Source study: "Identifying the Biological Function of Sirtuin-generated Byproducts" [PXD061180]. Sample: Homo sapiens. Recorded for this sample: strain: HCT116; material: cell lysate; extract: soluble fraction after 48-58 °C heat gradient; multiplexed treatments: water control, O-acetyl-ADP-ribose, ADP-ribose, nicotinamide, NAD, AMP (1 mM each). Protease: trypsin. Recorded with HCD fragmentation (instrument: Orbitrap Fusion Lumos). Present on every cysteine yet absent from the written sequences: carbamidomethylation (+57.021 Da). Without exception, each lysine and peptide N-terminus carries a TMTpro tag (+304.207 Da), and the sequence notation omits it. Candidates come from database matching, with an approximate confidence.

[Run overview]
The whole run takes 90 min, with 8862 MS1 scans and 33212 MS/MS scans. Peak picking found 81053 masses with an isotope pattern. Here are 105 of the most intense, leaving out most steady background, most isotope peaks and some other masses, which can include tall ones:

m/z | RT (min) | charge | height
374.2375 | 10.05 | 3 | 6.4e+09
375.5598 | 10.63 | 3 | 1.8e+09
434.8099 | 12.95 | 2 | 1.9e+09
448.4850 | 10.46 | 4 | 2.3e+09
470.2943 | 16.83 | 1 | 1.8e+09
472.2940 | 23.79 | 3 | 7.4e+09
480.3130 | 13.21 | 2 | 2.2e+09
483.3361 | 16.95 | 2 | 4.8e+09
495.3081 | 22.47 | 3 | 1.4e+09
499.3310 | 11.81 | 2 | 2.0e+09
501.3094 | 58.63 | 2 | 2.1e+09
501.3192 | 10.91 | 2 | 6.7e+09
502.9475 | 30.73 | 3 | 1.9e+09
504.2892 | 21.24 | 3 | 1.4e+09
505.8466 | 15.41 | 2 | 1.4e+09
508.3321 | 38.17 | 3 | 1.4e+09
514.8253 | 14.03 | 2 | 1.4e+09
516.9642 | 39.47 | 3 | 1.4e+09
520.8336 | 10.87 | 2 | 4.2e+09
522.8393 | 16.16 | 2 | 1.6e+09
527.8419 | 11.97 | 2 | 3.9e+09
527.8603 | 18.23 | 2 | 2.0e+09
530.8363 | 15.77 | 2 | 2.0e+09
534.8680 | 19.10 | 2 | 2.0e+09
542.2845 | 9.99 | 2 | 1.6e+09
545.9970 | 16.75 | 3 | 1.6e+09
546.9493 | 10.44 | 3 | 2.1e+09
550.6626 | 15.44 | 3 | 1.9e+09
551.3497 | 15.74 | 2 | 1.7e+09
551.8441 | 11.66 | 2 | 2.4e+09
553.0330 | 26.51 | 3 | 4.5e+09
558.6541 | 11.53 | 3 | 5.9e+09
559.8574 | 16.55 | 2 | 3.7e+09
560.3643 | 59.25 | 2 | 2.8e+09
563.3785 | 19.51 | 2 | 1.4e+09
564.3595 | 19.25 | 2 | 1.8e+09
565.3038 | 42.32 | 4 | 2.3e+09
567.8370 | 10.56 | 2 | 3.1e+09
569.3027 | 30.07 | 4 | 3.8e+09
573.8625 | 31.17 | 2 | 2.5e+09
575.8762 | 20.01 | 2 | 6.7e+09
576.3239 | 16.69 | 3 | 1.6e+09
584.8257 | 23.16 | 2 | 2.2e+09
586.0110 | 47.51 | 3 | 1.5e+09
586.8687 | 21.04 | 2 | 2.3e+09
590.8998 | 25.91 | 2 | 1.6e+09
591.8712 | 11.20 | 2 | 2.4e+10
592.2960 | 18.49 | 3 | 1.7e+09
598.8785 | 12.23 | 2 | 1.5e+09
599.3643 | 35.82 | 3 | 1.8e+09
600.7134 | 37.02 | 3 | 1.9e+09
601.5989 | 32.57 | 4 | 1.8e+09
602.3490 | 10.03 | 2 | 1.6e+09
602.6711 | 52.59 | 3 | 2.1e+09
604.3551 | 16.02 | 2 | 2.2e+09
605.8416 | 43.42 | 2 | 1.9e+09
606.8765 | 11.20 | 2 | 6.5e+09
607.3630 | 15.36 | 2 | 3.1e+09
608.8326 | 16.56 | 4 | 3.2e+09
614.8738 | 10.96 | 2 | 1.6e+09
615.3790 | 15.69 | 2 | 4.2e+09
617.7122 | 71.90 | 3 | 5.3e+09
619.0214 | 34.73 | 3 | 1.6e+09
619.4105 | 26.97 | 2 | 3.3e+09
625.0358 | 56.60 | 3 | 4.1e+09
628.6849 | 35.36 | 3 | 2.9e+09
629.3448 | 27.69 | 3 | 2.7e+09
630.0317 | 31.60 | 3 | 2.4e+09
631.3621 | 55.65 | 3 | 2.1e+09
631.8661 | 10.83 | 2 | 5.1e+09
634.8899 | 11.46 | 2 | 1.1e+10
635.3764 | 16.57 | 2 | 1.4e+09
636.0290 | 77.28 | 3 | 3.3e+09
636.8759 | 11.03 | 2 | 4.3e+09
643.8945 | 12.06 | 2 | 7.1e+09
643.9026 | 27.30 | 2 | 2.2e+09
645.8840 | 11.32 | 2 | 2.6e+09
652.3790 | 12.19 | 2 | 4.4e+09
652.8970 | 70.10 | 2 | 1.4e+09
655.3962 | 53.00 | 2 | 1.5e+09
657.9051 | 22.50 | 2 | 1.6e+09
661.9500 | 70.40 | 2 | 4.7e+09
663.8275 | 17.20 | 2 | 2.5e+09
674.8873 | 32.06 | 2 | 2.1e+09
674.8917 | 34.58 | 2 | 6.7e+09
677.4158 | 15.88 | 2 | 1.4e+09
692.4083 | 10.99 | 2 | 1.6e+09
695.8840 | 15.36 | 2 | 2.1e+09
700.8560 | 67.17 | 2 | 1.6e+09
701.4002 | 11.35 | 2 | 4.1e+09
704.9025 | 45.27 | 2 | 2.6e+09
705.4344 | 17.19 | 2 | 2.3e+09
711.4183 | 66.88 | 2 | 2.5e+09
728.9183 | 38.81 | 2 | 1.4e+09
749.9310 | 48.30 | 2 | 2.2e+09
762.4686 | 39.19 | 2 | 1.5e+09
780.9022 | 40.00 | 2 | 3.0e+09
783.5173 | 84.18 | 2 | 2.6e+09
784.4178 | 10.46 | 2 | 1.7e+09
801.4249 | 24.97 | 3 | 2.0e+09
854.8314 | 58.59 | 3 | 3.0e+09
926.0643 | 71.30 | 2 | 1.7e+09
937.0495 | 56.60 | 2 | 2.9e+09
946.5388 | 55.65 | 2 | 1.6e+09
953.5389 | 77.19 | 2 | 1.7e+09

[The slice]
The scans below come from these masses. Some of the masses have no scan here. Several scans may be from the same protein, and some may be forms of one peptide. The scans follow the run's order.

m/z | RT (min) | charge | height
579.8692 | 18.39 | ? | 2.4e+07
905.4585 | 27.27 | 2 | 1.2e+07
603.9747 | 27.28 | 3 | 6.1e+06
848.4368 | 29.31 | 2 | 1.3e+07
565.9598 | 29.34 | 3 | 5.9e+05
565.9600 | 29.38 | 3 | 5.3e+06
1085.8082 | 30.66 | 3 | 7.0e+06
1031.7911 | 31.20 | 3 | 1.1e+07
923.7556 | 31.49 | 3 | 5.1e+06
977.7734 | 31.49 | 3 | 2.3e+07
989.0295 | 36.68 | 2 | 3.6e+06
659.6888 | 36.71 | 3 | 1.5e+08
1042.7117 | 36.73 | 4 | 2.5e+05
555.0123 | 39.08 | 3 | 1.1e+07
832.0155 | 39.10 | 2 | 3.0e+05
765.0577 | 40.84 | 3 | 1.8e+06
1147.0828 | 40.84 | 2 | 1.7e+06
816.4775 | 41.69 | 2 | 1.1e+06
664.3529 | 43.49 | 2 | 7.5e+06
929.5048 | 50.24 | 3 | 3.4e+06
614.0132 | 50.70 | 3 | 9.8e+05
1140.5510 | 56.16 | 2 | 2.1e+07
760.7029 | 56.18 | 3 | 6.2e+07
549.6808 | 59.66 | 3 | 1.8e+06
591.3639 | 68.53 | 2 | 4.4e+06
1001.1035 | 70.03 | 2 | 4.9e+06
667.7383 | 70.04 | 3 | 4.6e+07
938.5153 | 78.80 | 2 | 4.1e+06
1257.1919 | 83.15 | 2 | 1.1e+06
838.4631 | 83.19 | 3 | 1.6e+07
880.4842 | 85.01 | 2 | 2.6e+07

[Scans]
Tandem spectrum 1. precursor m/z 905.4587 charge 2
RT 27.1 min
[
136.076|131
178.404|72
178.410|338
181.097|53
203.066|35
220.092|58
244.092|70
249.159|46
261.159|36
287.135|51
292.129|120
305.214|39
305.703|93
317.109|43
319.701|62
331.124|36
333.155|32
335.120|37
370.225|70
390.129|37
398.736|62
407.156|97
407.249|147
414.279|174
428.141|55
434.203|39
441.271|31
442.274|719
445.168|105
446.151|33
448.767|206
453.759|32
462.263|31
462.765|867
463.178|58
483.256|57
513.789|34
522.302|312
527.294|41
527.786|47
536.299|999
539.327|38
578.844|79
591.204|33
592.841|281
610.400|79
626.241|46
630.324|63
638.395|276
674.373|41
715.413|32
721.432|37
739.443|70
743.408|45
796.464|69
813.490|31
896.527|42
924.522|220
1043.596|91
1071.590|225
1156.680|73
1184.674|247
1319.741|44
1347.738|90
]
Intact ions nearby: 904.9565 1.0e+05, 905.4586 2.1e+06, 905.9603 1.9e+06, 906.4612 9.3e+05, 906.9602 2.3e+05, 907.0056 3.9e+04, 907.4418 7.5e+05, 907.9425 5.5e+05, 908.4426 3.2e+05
Peaks accounted for:
136.076	imm(Y)
203.066	y2-NH3
220.092	y2
244.092	QD internal
261.159	FL internal
287.135	TGQ internal
292.129	YQ internal
305.214	intact tag
317.109	y3-H2O
331.124	QDS internal
333.155	GQF internal
335.120	y3
407.156	YQD internal
414.279	a1
434.203	TGQF internal
442.274	b1
445.168	y4-H2O
446.151	y4-NH3
453.759	b6-H2O(2+)
462.765	b6(2+)
463.178	y4
483.256	PVTGQ internal
527.294	b7-H2O(2+)
527.786	b7-NH3(2+)
536.299	b7(2+)
539.327	b2
592.841	b8(2+)
610.400	a3
626.241	y5
630.324	PVTGQF internal
638.395	b3
674.373	b9(2+)
721.432	b4-H2O
739.443	b4
796.464	b5
896.527	a6
924.522	b6
1043.596	a7
1071.590	b7
1156.680	a8
1184.674	b8
1319.741	a9
1347.738	b9
Ranking:
  HPVTGQFLYQDSN 0.99
From: Transferrin receptor protein 1 (TFRC, P02786)

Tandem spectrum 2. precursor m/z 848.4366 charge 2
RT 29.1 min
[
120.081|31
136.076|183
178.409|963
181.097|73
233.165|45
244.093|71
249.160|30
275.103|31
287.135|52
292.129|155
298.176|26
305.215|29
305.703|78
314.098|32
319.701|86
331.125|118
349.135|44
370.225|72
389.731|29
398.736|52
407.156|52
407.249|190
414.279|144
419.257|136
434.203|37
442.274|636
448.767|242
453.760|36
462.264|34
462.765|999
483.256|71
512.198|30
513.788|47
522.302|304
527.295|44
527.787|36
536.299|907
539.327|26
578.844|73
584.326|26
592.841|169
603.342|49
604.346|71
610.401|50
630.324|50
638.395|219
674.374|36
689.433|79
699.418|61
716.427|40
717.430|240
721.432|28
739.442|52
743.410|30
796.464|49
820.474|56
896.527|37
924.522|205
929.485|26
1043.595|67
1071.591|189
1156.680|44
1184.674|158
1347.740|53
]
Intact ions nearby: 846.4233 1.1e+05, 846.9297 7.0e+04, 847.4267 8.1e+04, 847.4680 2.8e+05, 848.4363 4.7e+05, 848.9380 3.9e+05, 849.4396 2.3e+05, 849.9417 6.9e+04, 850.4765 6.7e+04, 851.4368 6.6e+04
Compared with scan 1, this peptide measures about 114.04 Da lighter. Shared peaks include scan 1's b6, b6(2+), b7, b7(2+), b8, b8(2+), b9 and b9(2+). Moved by the same mass: scan 1's y4 to 349.135 (y3 here), y5 to 512.198 (y4 here).
Peaks accounted for:
120.081	imm(F)
136.076	imm(Y)
244.093	QD internal
287.135	TGQ internal
292.129	YQ internal
298.176	PVT internal
305.215	intact tag
331.125	y3-H2O
349.135	y3
407.156	YQD internal
414.279	a1
434.203	TGQF internal
442.274	b1
453.760	b6-H2O(2+)
462.765	b6(2+)
483.256	PVTGQ internal
512.198	y4
527.295	b7-H2O(2+)
527.787	b7-NH3(2+)
536.299	b7(2+)
539.327	b2
584.326	b8-NH3(2+)
592.841	b8(2+)
610.401	a3
630.324	PVTGQF internal
638.395	b3
674.374	b9(2+)
721.432	b4-H2O
739.442	b4
796.464	b5
896.527	a6
924.522	b6
1043.595	a7
1071.591	b7
1156.680	a8
1184.674	b8
1347.740	b9
Ranking:
  HPVTGQFLYQDS 0.99
From: Transferrin receptor protein 1 (TFRC, P02786)

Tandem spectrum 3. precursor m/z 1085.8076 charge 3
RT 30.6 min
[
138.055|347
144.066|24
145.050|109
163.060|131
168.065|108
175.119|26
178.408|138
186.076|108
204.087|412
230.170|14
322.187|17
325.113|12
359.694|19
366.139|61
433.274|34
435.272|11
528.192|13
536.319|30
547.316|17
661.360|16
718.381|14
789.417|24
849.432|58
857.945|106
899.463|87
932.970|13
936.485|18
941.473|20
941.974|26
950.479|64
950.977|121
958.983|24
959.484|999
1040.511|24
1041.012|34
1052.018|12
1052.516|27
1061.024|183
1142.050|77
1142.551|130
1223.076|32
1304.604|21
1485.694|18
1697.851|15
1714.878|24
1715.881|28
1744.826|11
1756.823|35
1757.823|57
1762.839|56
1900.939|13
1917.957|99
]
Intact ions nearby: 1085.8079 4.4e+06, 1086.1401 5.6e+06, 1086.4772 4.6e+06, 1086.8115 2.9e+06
Peaks accounted for:
138.055	ox HexNAc fragment
144.066	ox HexNAc fragment
168.065	ox HexNAc-2H2O
175.119	y1
186.076	ox HexNAc-H2O
204.087	ox HexNAc
322.187	y2
366.139	ox HexHexNAc
433.274	b1
435.272	y3
528.192	ox Hex2HexNAc
536.319	y4
547.316	b2
661.360	b3
718.381	b4
789.417	b5
857.945	Y0(2+)
936.485	b6
959.484	Y1(2+)
1061.024	Y2(2+)
1142.050	Y3(2+)
1142.551	Y3(2+) M+1
1223.076	Y4(2+)
1714.878	Y0
1715.881	Y0 M+1
1917.957	Y1
Ranking:
  QNNGAFN[Glycan:HexNAc2Hex7]ETLFR 0.90
From: Transferrin receptor protein 1 (TFRC, P02786)

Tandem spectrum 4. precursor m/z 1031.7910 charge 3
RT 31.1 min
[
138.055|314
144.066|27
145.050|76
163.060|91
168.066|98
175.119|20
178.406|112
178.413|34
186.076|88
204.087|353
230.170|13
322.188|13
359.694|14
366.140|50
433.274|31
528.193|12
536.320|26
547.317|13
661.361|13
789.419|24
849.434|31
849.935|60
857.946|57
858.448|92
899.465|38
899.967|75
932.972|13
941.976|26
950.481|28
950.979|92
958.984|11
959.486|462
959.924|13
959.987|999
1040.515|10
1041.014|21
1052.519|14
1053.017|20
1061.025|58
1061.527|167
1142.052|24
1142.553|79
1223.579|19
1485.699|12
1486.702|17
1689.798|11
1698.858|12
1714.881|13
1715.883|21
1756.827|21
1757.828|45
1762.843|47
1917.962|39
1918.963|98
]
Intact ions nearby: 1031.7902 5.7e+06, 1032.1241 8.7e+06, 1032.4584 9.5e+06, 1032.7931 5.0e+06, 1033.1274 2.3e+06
Peaks accounted for:
138.055	ox HexNAc fragment
144.066	ox HexNAc fragment
168.066	ox HexNAc-2H2O
175.119	y1
186.076	ox HexNAc-H2O
204.087	ox HexNAc
322.188	y2
366.140	ox HexHexNAc
433.274	b1
528.193	ox Hex2HexNAc
536.320	y4
547.317	b2
661.361	b3
789.419	b5
857.946	Y0(2+)
858.448	Y0(2+) M+1
959.486	Y1(2+)
959.987	Y1(2+) M+1
1061.025	Y2(2+)
1142.052	Y3(2+)
1714.881	Y0
1715.883	Y0 M+1
1917.962	Y1
Ranking:
  QNNGAFN[Glycan:HexNAc2Hex6]ETLFR 0.90
From: Transferrin receptor protein 1 (TFRC, P02786)

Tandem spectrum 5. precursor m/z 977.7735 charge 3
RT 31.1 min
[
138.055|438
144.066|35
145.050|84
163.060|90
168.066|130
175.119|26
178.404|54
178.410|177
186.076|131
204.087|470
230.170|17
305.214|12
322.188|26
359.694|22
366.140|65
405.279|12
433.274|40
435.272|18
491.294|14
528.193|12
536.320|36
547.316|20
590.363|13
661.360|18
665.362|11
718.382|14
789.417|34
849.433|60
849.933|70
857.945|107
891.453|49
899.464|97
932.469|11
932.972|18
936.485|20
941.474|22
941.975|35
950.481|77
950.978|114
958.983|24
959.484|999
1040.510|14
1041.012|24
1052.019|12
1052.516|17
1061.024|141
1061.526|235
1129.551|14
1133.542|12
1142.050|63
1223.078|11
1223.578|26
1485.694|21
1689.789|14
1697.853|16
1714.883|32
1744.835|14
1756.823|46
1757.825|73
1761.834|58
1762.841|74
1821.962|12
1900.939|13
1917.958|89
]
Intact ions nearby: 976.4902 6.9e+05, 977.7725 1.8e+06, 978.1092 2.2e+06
Peaks accounted for:
138.055	ox HexNAc fragment
144.066	ox HexNAc fragment
168.066	ox HexNAc-2H2O
175.119	y1
186.076	ox HexNAc-H2O
204.087	ox HexNAc
305.214	intact tag
322.188	y2
366.140	ox HexHexNAc
405.279	a1
433.274	b1
435.272	y3
528.193	ox Hex2HexNAc
536.320	y4
547.316	b2
661.360	b3
665.362	y5
718.382	b4
789.417	b5
857.945	Y0(2+)
936.485	b6
959.484	Y1(2+)
1061.024	Y2(2+)
1061.526	Y2(2+) M+1
1142.050	Y3(2+)
1223.078	Y4(2+)
1223.578	Y4(2+) M+1
1714.883	Y0
1917.958	Y1
Ranking:
  QNNGAFN[Glycan:HexNAc2Hex5]ETLFR 0.90
From: Transferrin receptor protein 1 (TFRC, P02786)

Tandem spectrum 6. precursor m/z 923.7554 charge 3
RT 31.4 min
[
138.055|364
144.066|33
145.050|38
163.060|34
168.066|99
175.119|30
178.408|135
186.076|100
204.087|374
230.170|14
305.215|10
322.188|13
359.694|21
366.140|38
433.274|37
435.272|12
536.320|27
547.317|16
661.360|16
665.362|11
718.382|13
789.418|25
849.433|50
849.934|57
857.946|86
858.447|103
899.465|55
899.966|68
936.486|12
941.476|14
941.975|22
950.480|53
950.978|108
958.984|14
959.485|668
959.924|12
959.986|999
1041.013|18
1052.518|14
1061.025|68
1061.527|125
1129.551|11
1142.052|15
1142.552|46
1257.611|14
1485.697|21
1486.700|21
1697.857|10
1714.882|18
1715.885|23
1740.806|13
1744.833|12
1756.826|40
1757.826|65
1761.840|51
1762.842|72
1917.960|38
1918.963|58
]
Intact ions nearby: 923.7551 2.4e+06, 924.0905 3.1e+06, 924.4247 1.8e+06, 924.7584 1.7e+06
Peaks accounted for:
138.055	ox HexNAc fragment
144.066	ox HexNAc fragment
168.066	ox HexNAc-2H2O
175.119	y1
186.076	ox HexNAc-H2O
204.087	ox HexNAc
305.215	intact tag
322.188	y2
366.140	ox HexHexNAc
433.274	b1
435.272	y3
536.320	y4
547.317	b2
661.360	b3
665.362	y5
718.382	b4
789.418	b5
857.946	Y0(2+)
858.447	Y0(2+) M+1
936.486	b6
959.485	Y1(2+)
959.986	Y1(2+) M+1
1061.025	Y2(2+)
1061.527	Y2(2+) M+1
1142.052	Y3(2+)
1714.882	Y0
1715.885	Y0 M+1
1917.960	Y1
1918.963	Y1 M+1
Ranking:
  QNNGAFN[Glycan:HexNAc2Hex4]ETLFR 0.90
From: Transferrin receptor protein 1 (TFRC, P02786)

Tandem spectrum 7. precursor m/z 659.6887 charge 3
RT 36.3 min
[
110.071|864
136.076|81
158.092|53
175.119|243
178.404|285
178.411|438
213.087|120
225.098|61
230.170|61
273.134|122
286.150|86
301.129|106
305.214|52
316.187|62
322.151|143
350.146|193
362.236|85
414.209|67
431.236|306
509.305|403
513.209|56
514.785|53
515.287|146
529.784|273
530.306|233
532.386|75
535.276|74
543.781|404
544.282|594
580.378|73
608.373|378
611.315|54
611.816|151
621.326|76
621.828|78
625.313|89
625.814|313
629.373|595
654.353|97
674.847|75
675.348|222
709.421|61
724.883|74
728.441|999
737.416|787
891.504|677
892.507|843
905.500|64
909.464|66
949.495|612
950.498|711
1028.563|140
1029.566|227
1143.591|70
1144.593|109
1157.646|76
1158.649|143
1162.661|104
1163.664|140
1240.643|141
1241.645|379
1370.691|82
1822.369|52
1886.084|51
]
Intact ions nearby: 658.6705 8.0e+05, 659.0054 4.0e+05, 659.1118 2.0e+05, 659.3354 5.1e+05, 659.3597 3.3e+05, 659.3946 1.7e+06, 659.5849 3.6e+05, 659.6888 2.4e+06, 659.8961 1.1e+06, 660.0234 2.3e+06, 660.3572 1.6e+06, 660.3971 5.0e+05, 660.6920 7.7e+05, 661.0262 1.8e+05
Peaks accounted for:
110.071	imm(H)
136.076	imm(Y)
158.092	y1-NH3
175.119	y1
213.087	PD internal
273.134	HY-CO internal
286.150	y2-NH3
301.129	HY internal
305.214	intact tag
350.146	PDH internal
362.236	b1
414.209	y4-NH3
431.236	y4
509.305	b2
513.209	PDHY internal
514.785	y9(2+)
530.306	y5
543.781	b7(2+)
580.378	a3
608.373	b3
611.816	y11-H2O(2+)
625.313	b8(2+)
629.373	y6
674.847	b9(2+)
709.421	a4
728.441	y7
737.416	b4
891.504	y8
949.495	b6
950.498	b6 M+1
1028.563	y9
1143.591	y10
1240.643	y11
Ranking:
  GFVEPDHYVVVGAQR 0.99
From: Transferrin receptor protein 1 (TFRC, P02786)

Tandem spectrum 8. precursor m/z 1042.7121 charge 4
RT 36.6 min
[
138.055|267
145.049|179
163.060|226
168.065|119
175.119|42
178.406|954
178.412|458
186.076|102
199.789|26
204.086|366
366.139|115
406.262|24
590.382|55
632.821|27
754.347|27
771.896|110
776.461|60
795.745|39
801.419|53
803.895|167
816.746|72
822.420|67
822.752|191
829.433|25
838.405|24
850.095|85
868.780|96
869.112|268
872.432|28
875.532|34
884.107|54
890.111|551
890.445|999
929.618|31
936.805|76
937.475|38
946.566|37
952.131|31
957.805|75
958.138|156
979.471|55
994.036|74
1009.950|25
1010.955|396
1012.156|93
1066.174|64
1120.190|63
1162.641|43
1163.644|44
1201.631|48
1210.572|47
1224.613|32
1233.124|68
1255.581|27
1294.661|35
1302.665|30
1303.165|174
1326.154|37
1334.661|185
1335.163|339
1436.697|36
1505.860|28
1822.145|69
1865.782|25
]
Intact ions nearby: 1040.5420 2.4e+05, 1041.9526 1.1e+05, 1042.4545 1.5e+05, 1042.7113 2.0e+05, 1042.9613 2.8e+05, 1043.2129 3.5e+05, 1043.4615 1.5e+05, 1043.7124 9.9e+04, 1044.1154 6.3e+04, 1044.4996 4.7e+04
Peaks accounted for:
138.055	ox HexNAc fragment
168.065	ox HexNAc-2H2O
175.119	y1
186.076	ox HexNAc-H2O
204.086	ox HexNAc
366.139	ox HexHexNAc
406.262	b1
590.382	b3
776.461	b4
822.420	Y0(3+)
822.752	Y0(3+) M+1
838.405	b12(2+)
875.532	b5
890.111	Y1(3+)
890.445	Y1(3+) M+1
946.566	b6
957.805	Y2(3+)
958.138	Y2(3+) M+1
1162.641	b8
1163.644	b8 M+1
1233.124	Y0(2+)
1334.661	Y1(2+)
1335.163	Y1(2+) M+1
Ranking:
  TALWVATDHNM[Oxidation]DN[Glycan:HexNAc2Hex8]TSTVLR 0.90
From: Procollagen galactosyltransferase 1 (COLGALT1, Q8NBJ5)

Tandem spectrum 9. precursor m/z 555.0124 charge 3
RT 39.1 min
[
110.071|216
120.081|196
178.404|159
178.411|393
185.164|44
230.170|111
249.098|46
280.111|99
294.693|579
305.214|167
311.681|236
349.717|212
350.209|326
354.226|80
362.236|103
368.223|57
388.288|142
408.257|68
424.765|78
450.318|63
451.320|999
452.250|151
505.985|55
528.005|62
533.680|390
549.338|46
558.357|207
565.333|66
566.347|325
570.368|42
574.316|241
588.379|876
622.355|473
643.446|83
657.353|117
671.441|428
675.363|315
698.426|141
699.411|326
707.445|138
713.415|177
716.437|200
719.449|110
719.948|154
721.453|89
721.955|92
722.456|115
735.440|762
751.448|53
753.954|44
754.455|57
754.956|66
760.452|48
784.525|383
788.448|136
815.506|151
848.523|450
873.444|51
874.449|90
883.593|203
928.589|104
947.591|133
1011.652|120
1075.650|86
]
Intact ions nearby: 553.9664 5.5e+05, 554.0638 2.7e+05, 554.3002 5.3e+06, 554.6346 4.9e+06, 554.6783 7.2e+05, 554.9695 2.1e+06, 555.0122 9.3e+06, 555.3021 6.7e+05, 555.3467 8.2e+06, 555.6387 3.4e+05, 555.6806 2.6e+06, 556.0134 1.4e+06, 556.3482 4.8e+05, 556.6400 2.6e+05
Peaks accounted for:
110.071	imm(H)
294.693	y2(2+)
305.214	intact tag
350.209	y3-NH3(2+)
408.257	y4(2+)
451.320	y1
452.250	b1
533.680	precursor-CH4SO(3+)
549.338	precursor-NH3(3+)
558.357	b3-CH4SO
565.333	b2
570.368	y2-H2O
588.379	y2
622.355	b3
671.441	b4-CH4SO
698.426	y3-H2O
699.411	y3-NH3
707.445	a4
716.437	y3
735.440	b4
784.525	b5-CH4SO
815.506	y4
848.523	b5
883.593	b6-CH4SO
928.589	y5
947.591	b6
1011.652	b7-CH4SO
1075.650	b7
Ranking:
  M[Oxidation]LGILVQHK 0.99
From: D-glutamate cyclase, mitochondrial (DGLUCY, Q7Z3D6)

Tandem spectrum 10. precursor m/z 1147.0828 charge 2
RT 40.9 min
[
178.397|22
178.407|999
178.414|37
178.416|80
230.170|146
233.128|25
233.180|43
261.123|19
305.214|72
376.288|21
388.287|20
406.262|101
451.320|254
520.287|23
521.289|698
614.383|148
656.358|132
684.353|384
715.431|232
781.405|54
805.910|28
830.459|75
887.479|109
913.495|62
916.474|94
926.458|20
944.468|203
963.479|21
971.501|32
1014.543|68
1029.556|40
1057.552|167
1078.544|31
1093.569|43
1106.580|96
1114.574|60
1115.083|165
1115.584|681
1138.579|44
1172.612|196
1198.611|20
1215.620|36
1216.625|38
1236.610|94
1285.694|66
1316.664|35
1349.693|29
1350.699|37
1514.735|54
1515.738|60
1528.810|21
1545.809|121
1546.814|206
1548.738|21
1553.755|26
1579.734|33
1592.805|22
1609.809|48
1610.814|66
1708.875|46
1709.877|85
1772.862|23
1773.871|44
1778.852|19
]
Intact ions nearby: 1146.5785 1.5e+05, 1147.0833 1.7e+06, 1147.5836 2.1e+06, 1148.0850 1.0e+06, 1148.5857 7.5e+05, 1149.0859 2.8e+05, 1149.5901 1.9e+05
Peaks accounted for:
233.128	YP-CO internal
261.123	YP internal
305.214	intact tag
406.262	b1
451.320	y1
521.289	b2
614.383	y2
656.358	a3
684.353	b3
715.431	y3
781.405	b4
830.459	y4
913.495	y5-CH4SO
916.474	a5
926.458	b5-H2O
944.468	b5
1014.543	y6-CH4SO
1029.556	a6
1057.552	b6
1078.544	y6
1114.574	b7
1115.083	precursor-CH4SO(2+)
1115.584	y7-CH4SO
1172.612	y8-CH4SO
1215.620	b8
1216.625	b8 M+1
1236.610	y8
1285.694	y9-CH4SO
1316.664	b9
1349.693	y9
1350.699	y9 M+1
1514.735	b11-CH4SO
1515.738	b11-CH4SO M+1
1545.809	y11-CH4SO
1546.814	y11-CH4SO M+1
1609.809	y11
1610.814	y11 M+1
1708.875	y12-CH4SO
1709.877	y12-CH4SO M+1
1772.862	y12
1773.871	y12 M+1
1778.852	b13-CH4SO
Ranking:
  TDYPYLGTTM[Oxidation]DTYK 0.99
From: Transferrin receptor protein 1 (TFRC, P02786)

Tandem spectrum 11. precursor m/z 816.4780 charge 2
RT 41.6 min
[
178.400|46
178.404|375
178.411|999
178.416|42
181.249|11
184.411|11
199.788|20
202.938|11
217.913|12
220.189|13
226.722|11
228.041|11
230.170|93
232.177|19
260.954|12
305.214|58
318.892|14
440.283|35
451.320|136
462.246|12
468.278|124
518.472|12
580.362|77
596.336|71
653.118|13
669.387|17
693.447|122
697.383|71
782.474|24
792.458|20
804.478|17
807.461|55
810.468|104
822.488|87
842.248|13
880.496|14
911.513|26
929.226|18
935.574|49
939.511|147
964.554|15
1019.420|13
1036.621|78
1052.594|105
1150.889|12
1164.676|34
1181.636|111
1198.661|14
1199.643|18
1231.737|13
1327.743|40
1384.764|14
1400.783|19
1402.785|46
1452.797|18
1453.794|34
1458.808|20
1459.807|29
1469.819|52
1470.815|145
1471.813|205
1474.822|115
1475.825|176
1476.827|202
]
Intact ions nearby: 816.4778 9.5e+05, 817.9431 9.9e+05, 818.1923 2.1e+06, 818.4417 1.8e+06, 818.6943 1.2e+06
Peaks accounted for:
305.214	intact tag
440.283	a1
451.320	y1
468.278	b1
580.362	y2
596.336	b2
669.387	a3
693.447	y3
697.383	b3
782.474	a4
792.458	b4-H2O
804.478	y4-H2O
810.468	b4
822.488	y4
911.513	a5
935.574	y5
939.511	b5
1036.621	y6
1052.594	b6
1164.676	y7
1181.636	b7
Ranking:
  YQTLELEK 0.99
From: Homeobox protein Hox-B5 (HOXB5, P09067) (or a close relative)

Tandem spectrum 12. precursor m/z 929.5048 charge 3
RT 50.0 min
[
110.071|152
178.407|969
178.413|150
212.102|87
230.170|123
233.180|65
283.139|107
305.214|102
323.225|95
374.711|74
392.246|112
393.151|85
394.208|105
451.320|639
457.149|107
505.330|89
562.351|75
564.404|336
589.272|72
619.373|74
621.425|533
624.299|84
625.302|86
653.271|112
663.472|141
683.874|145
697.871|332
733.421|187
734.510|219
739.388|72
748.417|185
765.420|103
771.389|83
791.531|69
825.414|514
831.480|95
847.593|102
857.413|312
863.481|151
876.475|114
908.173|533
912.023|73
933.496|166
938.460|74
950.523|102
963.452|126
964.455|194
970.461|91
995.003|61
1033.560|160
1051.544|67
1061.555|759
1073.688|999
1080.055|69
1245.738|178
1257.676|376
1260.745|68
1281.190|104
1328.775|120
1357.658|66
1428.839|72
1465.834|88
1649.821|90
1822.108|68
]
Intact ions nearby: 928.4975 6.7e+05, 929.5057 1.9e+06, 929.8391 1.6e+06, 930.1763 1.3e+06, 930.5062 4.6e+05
Peaks accounted for:
110.071	imm(H)
283.139	GQP internal
305.214	intact tag
392.246	b1
451.320	y1
457.149	HM[Oxidation]GD internal
505.330	b2
562.351	b3
564.404	y2
619.373	b4
621.425	y3
653.271	PVHM[Oxidation]GD internal
697.871	b11(2+)
733.421	y11-CH4SO(2+)
734.510	y4
748.417	b5
765.420	y11(2+)
771.389	b12(2+)
831.480	y13-CH4SO(2+)
847.593	y5
857.413	b14(2+)
863.481	y13(2+)
876.475	b6
908.173	precursor-CH4SO(3+)
933.496	b7
970.461	b16(2+)
1033.560	a8
1061.555	b8
1073.688	y7
1245.738	y9
1257.676	b10
1328.775	y10-CH4SO
1465.834	y11-CH4SO
1649.821	b14-CH4SO
Ranking:
  SLGGEQGQPVHM[Oxidation]GDPELLGIK 0.99
From: D-glutamate cyclase, mitochondrial (DGLUCY, Q7Z3D6)

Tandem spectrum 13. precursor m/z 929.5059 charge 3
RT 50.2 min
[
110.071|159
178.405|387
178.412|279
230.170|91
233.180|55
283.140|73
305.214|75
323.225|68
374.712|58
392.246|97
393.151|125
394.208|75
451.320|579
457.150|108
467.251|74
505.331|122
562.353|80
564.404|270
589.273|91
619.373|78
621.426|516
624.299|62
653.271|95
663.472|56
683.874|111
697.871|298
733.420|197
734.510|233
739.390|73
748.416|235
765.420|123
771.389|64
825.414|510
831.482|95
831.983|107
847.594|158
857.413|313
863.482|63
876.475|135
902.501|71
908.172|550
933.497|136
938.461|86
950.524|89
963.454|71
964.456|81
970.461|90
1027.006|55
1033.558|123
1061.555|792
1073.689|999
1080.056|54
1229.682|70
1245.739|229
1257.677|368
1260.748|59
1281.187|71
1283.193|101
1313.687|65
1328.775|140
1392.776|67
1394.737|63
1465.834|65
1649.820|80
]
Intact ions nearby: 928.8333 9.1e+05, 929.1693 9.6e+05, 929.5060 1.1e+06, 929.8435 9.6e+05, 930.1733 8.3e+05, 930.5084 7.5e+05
Same precursor as scan 12 and at about the same time. Recurring here: scan 12's y2, y3, y4, y5, y7, y9, y11(2+) and y13(2+).
Peaks accounted for:
110.071	imm(H)
283.140	GQP internal
305.214	intact tag
392.246	b1
451.320	y1
457.150	HM[Oxidation]GD internal
505.331	b2
562.353	b3
564.404	y2
619.373	b4
621.426	y3
653.271	PVHM[Oxidation]GD internal
697.871	b11(2+)
733.420	y11-CH4SO(2+)
734.510	y4
748.416	b5
765.420	y11(2+)
771.389	b12(2+)
831.482	y13-CH4SO(2+)
831.983	y13-CH4SO(2+) M+1
847.594	y5
857.413	b14(2+)
863.482	y13(2+)
876.475	b6
908.172	precursor-CH4SO(3+)
933.497	b7
970.461	b16(2+)
1027.006	b17(2+)
1033.558	a8
1061.555	b8
1073.689	y7
1229.682	a10
1245.739	y9
1257.677	b10
1328.775	y10-CH4SO
1392.776	y10
1394.737	b11
1465.834	y11-CH4SO
1649.820	b14-CH4SO
Ranking:
  SLGGEQGQPVHM[Oxidation]GDPELLGIK 0.99
From: D-glutamate cyclase, mitochondrial (DGLUCY, Q7Z3D6)

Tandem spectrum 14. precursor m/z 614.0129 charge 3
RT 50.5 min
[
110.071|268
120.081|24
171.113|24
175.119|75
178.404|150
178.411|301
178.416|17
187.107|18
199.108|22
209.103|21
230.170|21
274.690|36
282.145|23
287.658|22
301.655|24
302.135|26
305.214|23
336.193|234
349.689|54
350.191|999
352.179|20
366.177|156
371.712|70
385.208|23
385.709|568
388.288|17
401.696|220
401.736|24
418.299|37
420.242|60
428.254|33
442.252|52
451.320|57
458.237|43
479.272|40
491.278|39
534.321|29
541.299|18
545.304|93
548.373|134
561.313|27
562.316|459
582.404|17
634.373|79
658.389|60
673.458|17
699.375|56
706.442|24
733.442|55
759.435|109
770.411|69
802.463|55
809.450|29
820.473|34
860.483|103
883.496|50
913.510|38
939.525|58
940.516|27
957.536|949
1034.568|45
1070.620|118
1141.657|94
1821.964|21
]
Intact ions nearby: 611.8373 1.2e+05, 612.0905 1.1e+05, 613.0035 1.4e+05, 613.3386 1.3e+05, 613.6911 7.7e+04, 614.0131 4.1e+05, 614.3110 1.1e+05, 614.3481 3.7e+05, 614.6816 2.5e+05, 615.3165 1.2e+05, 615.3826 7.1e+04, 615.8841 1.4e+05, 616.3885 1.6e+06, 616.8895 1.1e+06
Peaks accounted for:
110.071	imm(H)
171.113	LG internal
175.119	y1
199.108	PT internal
209.103	AH internal
305.214	intact tag
350.191	b4(2+)
371.712	y7-NH3(2+)
385.709	b5(2+)
420.242	b1
442.252	b6(2+)
479.272	y9(2+)
491.278	b2
534.321	a3
541.299	b8(2+)
545.304	y5
562.316	b3
658.389	y6
699.375	b4
759.435	y7
770.411	b5
860.483	y8
883.496	b6
939.525	y9-H2O
940.516	y9-NH3
957.536	y9
1070.620	y10
1141.657	y11
Ranking:
  N[Deamidated]AAHALPTTLGALER 0.99
From: Procollagen galactosyltransferase 1 (COLGALT1, Q8NBJ5)

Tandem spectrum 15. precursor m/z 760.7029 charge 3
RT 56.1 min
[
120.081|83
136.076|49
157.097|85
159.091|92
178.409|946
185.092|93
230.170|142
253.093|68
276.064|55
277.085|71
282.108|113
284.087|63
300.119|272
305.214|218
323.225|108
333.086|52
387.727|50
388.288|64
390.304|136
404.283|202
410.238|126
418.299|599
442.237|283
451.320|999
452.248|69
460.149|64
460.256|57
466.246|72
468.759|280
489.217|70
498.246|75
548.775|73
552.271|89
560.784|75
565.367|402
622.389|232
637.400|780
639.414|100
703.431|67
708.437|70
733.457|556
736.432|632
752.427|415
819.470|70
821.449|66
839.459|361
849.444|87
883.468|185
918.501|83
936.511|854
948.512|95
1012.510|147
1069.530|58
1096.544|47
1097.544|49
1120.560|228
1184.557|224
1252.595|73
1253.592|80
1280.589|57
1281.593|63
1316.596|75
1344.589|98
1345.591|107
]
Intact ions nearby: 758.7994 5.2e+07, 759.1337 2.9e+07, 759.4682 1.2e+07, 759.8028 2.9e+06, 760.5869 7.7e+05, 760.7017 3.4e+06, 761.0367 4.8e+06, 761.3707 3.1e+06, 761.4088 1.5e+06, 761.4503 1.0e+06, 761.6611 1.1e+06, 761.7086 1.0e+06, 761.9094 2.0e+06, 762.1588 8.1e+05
Peaks accounted for:
120.081	imm(F)
157.097	PS-CO internal
159.091	imm(W)
185.092	PS internal
276.064	DC internal
277.085	M[Oxidation]E internal
282.108	PSD-H2O internal
300.119	PSD internal
305.214	intact tag
333.086	GDC internal
390.304	a1
418.299	b1
451.320	y1
460.149	DCPS internal
468.759	y5(2+)
548.775	y6(2+)
565.367	b2
622.389	b3
637.400	y2
708.437	a4
736.432	b4
752.427	y3
819.470	b5-CH4SO
821.449	y4-H2O
839.459	y4
883.468	b5
918.501	y5-H2O
936.511	y5
948.512	b6-CH4SO
1012.510	b6
1069.530	b7
1096.544	y6
1097.544	y6 M+1
1120.560	b8-CH4SO
1184.557	b8
1280.589	b9-CH4SO
1281.593	b9-CH4SO M+1
1316.596	a9
1344.589	b9
1345.591	b9 M+1
Ranking:
  LFGNM[Oxidation]EGDCPSDWK 0.99
From: Transferrin receptor protein 1 (TFRC, P02786)

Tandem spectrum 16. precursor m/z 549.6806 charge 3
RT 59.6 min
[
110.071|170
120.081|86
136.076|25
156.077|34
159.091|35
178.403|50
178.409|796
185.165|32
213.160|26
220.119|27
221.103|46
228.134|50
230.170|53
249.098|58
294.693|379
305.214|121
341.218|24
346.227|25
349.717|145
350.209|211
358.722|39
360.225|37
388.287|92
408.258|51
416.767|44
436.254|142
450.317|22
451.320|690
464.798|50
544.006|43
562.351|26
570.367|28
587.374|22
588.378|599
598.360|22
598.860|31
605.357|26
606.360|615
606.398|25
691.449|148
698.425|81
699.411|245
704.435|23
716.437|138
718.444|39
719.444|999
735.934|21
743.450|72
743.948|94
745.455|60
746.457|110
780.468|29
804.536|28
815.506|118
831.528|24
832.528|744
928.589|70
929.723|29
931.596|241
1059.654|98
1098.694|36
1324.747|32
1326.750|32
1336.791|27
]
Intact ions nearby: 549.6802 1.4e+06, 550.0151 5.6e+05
Relative to scan 9, this peptide measures about 16.00 Da lighter. Recurring here: that scan's y1, y2, y2(2+), y3, y4, y4(2+) and y5. Moved by the same mass: that scan's b1 to 436.254, b3 to 606.360, b4 to 719.444, b5 to 832.528, b6 to 931.596.
Peaks accounted for:
110.071	imm(H)
185.165	LV-CO internal
213.160	LV internal
228.134	VQ internal
294.693	y2(2+)
305.214	intact tag
341.218	LVQ internal
350.209	y3-NH3(2+)
358.722	y3(2+)
408.258	y4(2+)
436.254	b1
451.320	y1
464.798	y5(2+)
544.006	precursor-NH3(3+)
570.367	y2-H2O
588.378	y2
598.860	b8(2+)
606.360	b3
606.398	y8(2+)
691.449	a4
698.425	y3-H2O
699.411	y3-NH3
716.437	y3
719.444	b4
804.536	a5
815.506	y4
832.528	b5
928.589	y5
931.596	b6
1059.654	b7
1098.694	y7
Ranking:
  MLGILVQHK 0.99
From: D-glutamate cyclase, mitochondrial (DGLUCY, Q7Z3D6)

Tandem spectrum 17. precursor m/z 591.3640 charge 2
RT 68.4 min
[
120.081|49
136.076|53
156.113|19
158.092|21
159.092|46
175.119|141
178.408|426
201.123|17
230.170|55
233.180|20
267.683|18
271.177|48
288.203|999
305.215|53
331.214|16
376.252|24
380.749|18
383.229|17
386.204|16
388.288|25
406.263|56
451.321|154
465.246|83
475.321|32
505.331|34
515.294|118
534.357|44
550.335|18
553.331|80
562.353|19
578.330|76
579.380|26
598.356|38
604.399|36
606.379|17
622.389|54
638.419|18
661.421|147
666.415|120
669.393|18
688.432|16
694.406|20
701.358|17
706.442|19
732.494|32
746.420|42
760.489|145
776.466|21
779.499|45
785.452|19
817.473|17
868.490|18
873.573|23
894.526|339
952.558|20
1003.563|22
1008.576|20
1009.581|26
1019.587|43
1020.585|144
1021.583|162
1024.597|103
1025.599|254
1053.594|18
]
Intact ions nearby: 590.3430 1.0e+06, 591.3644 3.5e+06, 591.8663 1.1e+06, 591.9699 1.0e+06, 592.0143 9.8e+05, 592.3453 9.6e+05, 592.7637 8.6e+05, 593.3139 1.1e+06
Peaks accounted for:
120.081	imm(F)
158.092	y1-NH3
175.119	y1
271.177	y2-NH3
288.203	y2
305.215	intact tag
386.204	y3-NH3
406.263	b1
553.331	b2
638.419	a3
666.415	b3
776.466	y6
779.499	b4
894.526	b5
Ranking:
  TFLIDLR 0.99
From: Procollagen galactosyltransferase 1 (COLGALT1, Q8NBJ5) (or a close relative)

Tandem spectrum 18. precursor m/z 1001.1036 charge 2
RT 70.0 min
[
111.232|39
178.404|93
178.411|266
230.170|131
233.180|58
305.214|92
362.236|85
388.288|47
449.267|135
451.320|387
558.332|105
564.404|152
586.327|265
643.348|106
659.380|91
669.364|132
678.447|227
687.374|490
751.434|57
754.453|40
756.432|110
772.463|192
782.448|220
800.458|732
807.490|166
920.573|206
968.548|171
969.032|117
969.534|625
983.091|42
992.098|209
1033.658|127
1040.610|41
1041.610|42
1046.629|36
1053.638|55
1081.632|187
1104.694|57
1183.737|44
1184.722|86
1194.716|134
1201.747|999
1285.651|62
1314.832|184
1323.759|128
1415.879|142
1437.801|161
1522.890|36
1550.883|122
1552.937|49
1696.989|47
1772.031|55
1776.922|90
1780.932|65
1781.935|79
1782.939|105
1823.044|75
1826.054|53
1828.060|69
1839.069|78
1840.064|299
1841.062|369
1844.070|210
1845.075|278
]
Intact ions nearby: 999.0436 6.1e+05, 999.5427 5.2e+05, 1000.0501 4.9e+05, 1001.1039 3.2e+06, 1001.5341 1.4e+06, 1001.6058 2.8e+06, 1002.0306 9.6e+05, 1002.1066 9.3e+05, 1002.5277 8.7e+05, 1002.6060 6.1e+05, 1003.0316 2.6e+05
Peaks accounted for:
305.214	intact tag
362.236	b1
449.267	b2
451.320	y1
558.332	a3
564.404	y2
586.327	b3
659.380	a4
669.364	b4-H2O
678.447	y3
687.374	b4
772.463	a5
782.448	b5-H2O
800.458	b5
807.490	y4
920.573	y5
968.548	b7
992.098	precursor-H2O(2+)
1033.658	y6
1053.638	a8
1081.632	b8
1104.694	y7
1183.737	y8-H2O
1184.722	y8-NH3
1194.716	b9
1201.747	y8
1314.832	y9
1323.759	b10
1415.879	y10
1437.801	b11
1522.890	a12
1550.883	b12
1552.937	y11
Ranking:
  GSHTLPALLENLK 0.99
From: Transferrin receptor protein 1 (TFRC, P02786)

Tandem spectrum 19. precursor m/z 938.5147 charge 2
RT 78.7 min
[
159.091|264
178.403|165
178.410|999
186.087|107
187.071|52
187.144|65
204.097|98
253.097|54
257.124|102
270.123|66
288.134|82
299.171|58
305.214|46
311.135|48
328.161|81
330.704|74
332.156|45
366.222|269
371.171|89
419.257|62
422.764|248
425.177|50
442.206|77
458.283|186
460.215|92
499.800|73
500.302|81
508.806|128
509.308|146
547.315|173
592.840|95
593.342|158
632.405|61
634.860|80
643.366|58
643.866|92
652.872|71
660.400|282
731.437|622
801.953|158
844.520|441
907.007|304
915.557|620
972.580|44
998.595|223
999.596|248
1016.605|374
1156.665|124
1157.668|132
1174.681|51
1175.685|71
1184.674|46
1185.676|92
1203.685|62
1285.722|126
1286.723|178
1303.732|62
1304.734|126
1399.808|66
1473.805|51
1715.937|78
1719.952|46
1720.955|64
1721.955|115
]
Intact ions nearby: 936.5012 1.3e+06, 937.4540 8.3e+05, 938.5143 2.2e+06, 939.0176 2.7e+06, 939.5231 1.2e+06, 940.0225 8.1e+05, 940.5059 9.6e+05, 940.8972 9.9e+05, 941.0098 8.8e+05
Peaks accounted for:
159.091	imm(W)
186.087	y2-H2O
187.071	y2-NH3
204.097	y2
257.124	y3-H2O
270.123	TW-H2O internal
288.134	TW internal
299.171	IQG internal
305.214	intact tag
328.161	QGAA internal
332.156	y4
419.257	b1
460.215	y5
547.315	b2
632.405	a3
660.400	b3
731.437	b4
844.520	b5
915.557	b6
998.595	b7-H2O
999.596	b7-H2O M+1
1016.605	b7
1184.674	b8-H2O
1285.722	b9-H2O
1286.723	b9-H2O M+1
1303.732	b9
Ranking:
  NQLALATWTIQGAAN 0.99
From: Transferrin receptor protein 1 (TFRC, P02786)

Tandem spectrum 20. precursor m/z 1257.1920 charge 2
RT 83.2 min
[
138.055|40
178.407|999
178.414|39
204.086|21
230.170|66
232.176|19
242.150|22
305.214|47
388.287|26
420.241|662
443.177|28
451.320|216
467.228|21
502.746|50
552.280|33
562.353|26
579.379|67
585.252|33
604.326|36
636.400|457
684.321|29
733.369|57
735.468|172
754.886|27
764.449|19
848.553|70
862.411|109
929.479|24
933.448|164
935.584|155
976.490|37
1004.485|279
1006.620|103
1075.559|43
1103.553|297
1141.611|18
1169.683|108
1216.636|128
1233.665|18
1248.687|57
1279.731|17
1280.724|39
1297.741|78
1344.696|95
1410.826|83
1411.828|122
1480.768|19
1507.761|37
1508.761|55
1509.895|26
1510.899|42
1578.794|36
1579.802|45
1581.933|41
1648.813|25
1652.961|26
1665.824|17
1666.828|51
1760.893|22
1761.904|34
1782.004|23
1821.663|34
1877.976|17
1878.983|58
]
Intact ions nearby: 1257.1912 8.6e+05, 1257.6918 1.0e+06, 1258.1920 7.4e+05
Peaks accounted for:
242.150	LQ internal
305.214	intact tag
420.241	b1
443.177	PSEE internal
451.320	y1
562.353	y2-NH3
579.379	y2
585.252	PSEEAA internal
604.326	b3
636.400	y3
733.369	b4
735.468	y4
848.553	y5
862.411	b5
933.448	b6
935.584	y6
976.490	a7
1004.485	b7
1006.620	y7
1075.559	a8
1103.553	b8
1169.683	y8
1216.636	b9
1248.687	precursor-NH3(2+)
1279.731	y9-H2O
1280.724	y9-NH3
1297.741	y9
1344.696	b10
1410.826	y10
1411.828	y10 M+1
1507.761	b11
1508.761	b11 M+1
1509.895	y11
1510.899	y11 M+1
1578.794	b12
1579.802	b12 M+1
1648.813	b13-NH3
1665.824	b13
1760.893	b14-H2O
1761.904	b14-H2O M+1
1877.976	b15
Ranking:
  DPSEEAAVLQYASLVGQK 0.99
From: Arginyl-tRNA--protein transferase 1 (ATE1, O95260)

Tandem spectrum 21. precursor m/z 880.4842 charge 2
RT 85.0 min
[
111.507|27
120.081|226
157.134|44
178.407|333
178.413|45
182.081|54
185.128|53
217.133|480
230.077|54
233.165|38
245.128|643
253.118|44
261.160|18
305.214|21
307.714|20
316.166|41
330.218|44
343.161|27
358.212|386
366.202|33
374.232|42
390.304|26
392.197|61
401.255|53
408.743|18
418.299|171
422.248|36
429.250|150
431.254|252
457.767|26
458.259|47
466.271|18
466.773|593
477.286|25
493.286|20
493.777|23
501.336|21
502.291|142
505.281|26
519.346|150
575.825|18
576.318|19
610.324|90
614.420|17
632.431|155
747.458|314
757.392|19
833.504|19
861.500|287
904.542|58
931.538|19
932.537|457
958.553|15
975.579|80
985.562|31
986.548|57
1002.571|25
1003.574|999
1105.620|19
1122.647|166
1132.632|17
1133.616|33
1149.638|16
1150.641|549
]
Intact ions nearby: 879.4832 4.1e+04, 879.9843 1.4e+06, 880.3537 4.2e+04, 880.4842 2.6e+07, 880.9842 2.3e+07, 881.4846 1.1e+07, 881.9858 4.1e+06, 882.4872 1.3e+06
Peaks accounted for:
120.081	imm(F)
157.134	LA-CO internal
182.081	y1
185.128	LA internal
217.133	FP-CO internal
230.077	DN internal
233.165	FL-CO internal
245.128	FP internal
253.118	y2
261.160	FL internal
305.214	intact tag
316.166	AFP internal
343.161	LDN internal
358.212	PFL internal
366.202	y3
390.304	a1
392.197	FPF internal
418.299	b1
429.250	PFLA internal
501.336	b2-H2O
505.281	FPFL internal
519.346	b2
610.324	y5
614.420	b3-H2O
632.431	b3
747.458	b4
757.392	y6
833.504	a5
861.500	b5
904.542	a6
932.537	b6
975.579	a7
985.562	b7-H2O
986.548	b7-NH3
1003.574	b7
1122.647	a8
1132.632	b8-H2O
1133.616	b8-NH3
1150.641	b8
Ranking:
  LTLDNAAFPFLAY 0.99
From: Transferrin receptor protein 1 (TFRC, P02786)

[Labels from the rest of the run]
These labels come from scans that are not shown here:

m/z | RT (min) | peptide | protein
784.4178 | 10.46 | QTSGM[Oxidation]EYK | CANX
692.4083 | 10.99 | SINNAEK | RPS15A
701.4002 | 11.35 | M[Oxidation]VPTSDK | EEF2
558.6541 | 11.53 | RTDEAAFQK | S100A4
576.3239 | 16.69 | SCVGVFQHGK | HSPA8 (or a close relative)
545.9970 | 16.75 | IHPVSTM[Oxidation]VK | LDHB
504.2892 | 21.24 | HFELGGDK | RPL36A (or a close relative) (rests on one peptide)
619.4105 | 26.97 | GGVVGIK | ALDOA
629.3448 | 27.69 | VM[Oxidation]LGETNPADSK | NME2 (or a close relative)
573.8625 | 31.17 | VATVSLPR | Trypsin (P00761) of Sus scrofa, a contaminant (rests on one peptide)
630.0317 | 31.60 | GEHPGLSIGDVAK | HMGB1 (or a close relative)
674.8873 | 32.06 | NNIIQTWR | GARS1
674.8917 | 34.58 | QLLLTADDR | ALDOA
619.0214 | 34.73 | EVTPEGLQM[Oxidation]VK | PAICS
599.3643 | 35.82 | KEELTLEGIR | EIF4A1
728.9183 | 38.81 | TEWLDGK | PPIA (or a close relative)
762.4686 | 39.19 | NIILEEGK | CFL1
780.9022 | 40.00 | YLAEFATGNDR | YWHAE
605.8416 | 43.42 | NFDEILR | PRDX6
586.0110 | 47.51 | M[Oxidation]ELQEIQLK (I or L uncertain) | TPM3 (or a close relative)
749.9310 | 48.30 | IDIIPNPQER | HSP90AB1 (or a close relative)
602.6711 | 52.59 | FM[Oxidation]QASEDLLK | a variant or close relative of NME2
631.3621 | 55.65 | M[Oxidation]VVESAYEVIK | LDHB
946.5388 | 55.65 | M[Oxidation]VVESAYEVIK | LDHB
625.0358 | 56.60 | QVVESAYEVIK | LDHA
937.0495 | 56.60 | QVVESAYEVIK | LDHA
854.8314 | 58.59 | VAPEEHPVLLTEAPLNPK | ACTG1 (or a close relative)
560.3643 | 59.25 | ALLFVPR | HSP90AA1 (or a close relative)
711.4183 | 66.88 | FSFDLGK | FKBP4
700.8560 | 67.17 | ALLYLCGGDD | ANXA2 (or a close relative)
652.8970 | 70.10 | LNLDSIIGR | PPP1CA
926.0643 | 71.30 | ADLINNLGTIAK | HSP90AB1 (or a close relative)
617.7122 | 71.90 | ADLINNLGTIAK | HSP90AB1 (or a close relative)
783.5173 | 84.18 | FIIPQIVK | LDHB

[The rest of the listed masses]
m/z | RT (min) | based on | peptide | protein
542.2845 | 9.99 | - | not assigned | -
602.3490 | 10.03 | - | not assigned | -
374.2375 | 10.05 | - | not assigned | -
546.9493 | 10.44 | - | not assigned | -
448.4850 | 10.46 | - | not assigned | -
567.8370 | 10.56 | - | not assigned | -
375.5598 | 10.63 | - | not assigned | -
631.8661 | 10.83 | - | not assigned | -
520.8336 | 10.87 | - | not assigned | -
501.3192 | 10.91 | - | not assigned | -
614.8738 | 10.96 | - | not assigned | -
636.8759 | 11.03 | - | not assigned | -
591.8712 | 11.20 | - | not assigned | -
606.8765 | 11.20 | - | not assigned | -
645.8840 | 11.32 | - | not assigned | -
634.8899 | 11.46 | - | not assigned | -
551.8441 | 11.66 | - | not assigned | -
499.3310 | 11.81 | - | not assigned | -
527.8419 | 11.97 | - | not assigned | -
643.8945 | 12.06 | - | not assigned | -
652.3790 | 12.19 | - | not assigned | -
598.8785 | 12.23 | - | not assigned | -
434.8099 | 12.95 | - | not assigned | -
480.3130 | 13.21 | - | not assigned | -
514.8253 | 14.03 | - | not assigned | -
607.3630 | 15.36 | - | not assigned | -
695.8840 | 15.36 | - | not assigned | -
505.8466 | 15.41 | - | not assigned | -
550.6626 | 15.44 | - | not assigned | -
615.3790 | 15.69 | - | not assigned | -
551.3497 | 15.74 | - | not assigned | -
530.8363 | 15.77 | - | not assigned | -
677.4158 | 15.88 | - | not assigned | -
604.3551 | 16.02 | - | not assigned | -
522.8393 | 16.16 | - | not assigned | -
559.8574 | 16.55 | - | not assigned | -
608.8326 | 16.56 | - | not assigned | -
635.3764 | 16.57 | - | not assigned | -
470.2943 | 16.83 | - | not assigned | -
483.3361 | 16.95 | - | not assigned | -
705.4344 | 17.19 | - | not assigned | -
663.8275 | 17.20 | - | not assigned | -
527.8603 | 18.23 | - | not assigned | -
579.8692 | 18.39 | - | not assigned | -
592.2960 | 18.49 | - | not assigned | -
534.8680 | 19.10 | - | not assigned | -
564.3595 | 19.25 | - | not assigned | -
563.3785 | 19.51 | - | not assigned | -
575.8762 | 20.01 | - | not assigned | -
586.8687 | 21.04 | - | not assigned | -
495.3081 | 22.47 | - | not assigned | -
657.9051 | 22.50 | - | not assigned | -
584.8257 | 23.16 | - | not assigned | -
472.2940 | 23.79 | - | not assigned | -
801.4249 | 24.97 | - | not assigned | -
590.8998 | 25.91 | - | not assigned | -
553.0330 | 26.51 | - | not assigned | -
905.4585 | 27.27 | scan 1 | HPVTGQFLYQDSN | TFRC
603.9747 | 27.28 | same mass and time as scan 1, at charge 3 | HPVTGQFLYQDSN | TFRC
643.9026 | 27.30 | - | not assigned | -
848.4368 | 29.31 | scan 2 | HPVTGQFLYQDS | TFRC
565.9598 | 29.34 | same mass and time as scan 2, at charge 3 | HPVTGQFLYQDS | TFRC
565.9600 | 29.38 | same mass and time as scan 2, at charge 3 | HPVTGQFLYQDS | TFRC
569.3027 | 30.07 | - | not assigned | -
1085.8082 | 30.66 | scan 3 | QNNGAFN[Glycan:HexNAc2Hex7]ETLFR | TFRC
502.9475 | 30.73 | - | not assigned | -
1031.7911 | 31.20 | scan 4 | QNNGAFN[Glycan:HexNAc2Hex6]ETLFR | TFRC
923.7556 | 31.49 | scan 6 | QNNGAFN[Glycan:HexNAc2Hex4]ETLFR | TFRC
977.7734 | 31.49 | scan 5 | QNNGAFN[Glycan:HexNAc2Hex5]ETLFR | TFRC
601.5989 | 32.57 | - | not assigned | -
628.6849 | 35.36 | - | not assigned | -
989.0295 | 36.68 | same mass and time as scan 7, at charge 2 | GFVEPDHYVVVGAQR | TFRC
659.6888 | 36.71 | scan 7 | GFVEPDHYVVVGAQR | TFRC
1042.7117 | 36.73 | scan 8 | TALWVATDHNM[Oxidation]DN[Glycan:HexNAc2Hex8]TSTVLR | COLGALT1
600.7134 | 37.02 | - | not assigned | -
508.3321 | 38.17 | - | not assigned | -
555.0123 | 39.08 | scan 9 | M[Oxidation]LGILVQHK | DGLUCY
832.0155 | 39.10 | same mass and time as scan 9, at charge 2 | M[Oxidation]LGILVQHK | DGLUCY
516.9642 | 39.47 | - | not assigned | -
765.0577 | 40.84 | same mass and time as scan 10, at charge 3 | TDYPYLGTTM[Oxidation]DTYK | TFRC
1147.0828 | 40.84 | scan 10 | TDYPYLGTTM[Oxidation]DTYK | TFRC
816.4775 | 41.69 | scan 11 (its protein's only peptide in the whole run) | YQTLELEK | HOXB5 (or a close relative) (rests on one peptide)
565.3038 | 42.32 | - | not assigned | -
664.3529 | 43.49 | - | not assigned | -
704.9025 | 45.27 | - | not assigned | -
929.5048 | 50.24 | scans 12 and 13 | SLGGEQGQPVHM[Oxidation]GDPELLGIK | DGLUCY
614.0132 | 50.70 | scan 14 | N[Deamidated]AAHALPTTLGALER | COLGALT1
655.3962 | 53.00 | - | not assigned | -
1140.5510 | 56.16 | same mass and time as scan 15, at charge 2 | LFGNM[Oxidation]EGDCPSDWK | TFRC
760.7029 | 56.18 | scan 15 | LFGNM[Oxidation]EGDCPSDWK | TFRC
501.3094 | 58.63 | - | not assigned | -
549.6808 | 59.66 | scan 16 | MLGILVQHK | DGLUCY
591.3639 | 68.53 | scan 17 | TFLIDLR | COLGALT1 (or a close relative)
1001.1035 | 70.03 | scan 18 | GSHTLPALLENLK | TFRC
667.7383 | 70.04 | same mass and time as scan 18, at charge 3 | GSHTLPALLENLK | TFRC
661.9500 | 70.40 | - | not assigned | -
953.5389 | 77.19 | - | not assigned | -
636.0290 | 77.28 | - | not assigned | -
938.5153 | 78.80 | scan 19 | NQLALATWTIQGAAN | TFRC
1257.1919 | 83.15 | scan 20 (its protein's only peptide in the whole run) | DPSEEAAVLQYASLVGQK | ATE1 (rests on one peptide)
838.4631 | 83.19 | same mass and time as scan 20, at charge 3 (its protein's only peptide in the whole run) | DPSEEAAVLQYASLVGQK | ATE1 (rests on one peptide)
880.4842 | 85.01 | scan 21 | LTLDNAAFPFLAY | TFRC

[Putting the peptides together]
- Scans 1, 2, 3, 4, 5, 6, 7, 10, 15, 18, 19 and 21: 9 peptides of Transferrin receptor protein 1 (TFRC, P02786). These scans cover residues 345-358, 395-409, 515-527, 535-547, 561-574, 705-717 and 721-747 of its 760 residues.
- Scans 8, 14 and 17: 3 peptides of Procollagen galactosyltransferase 1 (COLGALT1, Q8NBJ5). These scans cover residues 62-76, 84-102 and 237-243 of its 622 residues. 1 of the peptides could also come from a close relative.
- Scans 9, 12, 13 and 16: 2 peptides of D-glutamate cyclase, mitochondrial (DGLUCY, Q7Z3D6). These scans cover residues 183-203 and 571-579 of its 616 residues.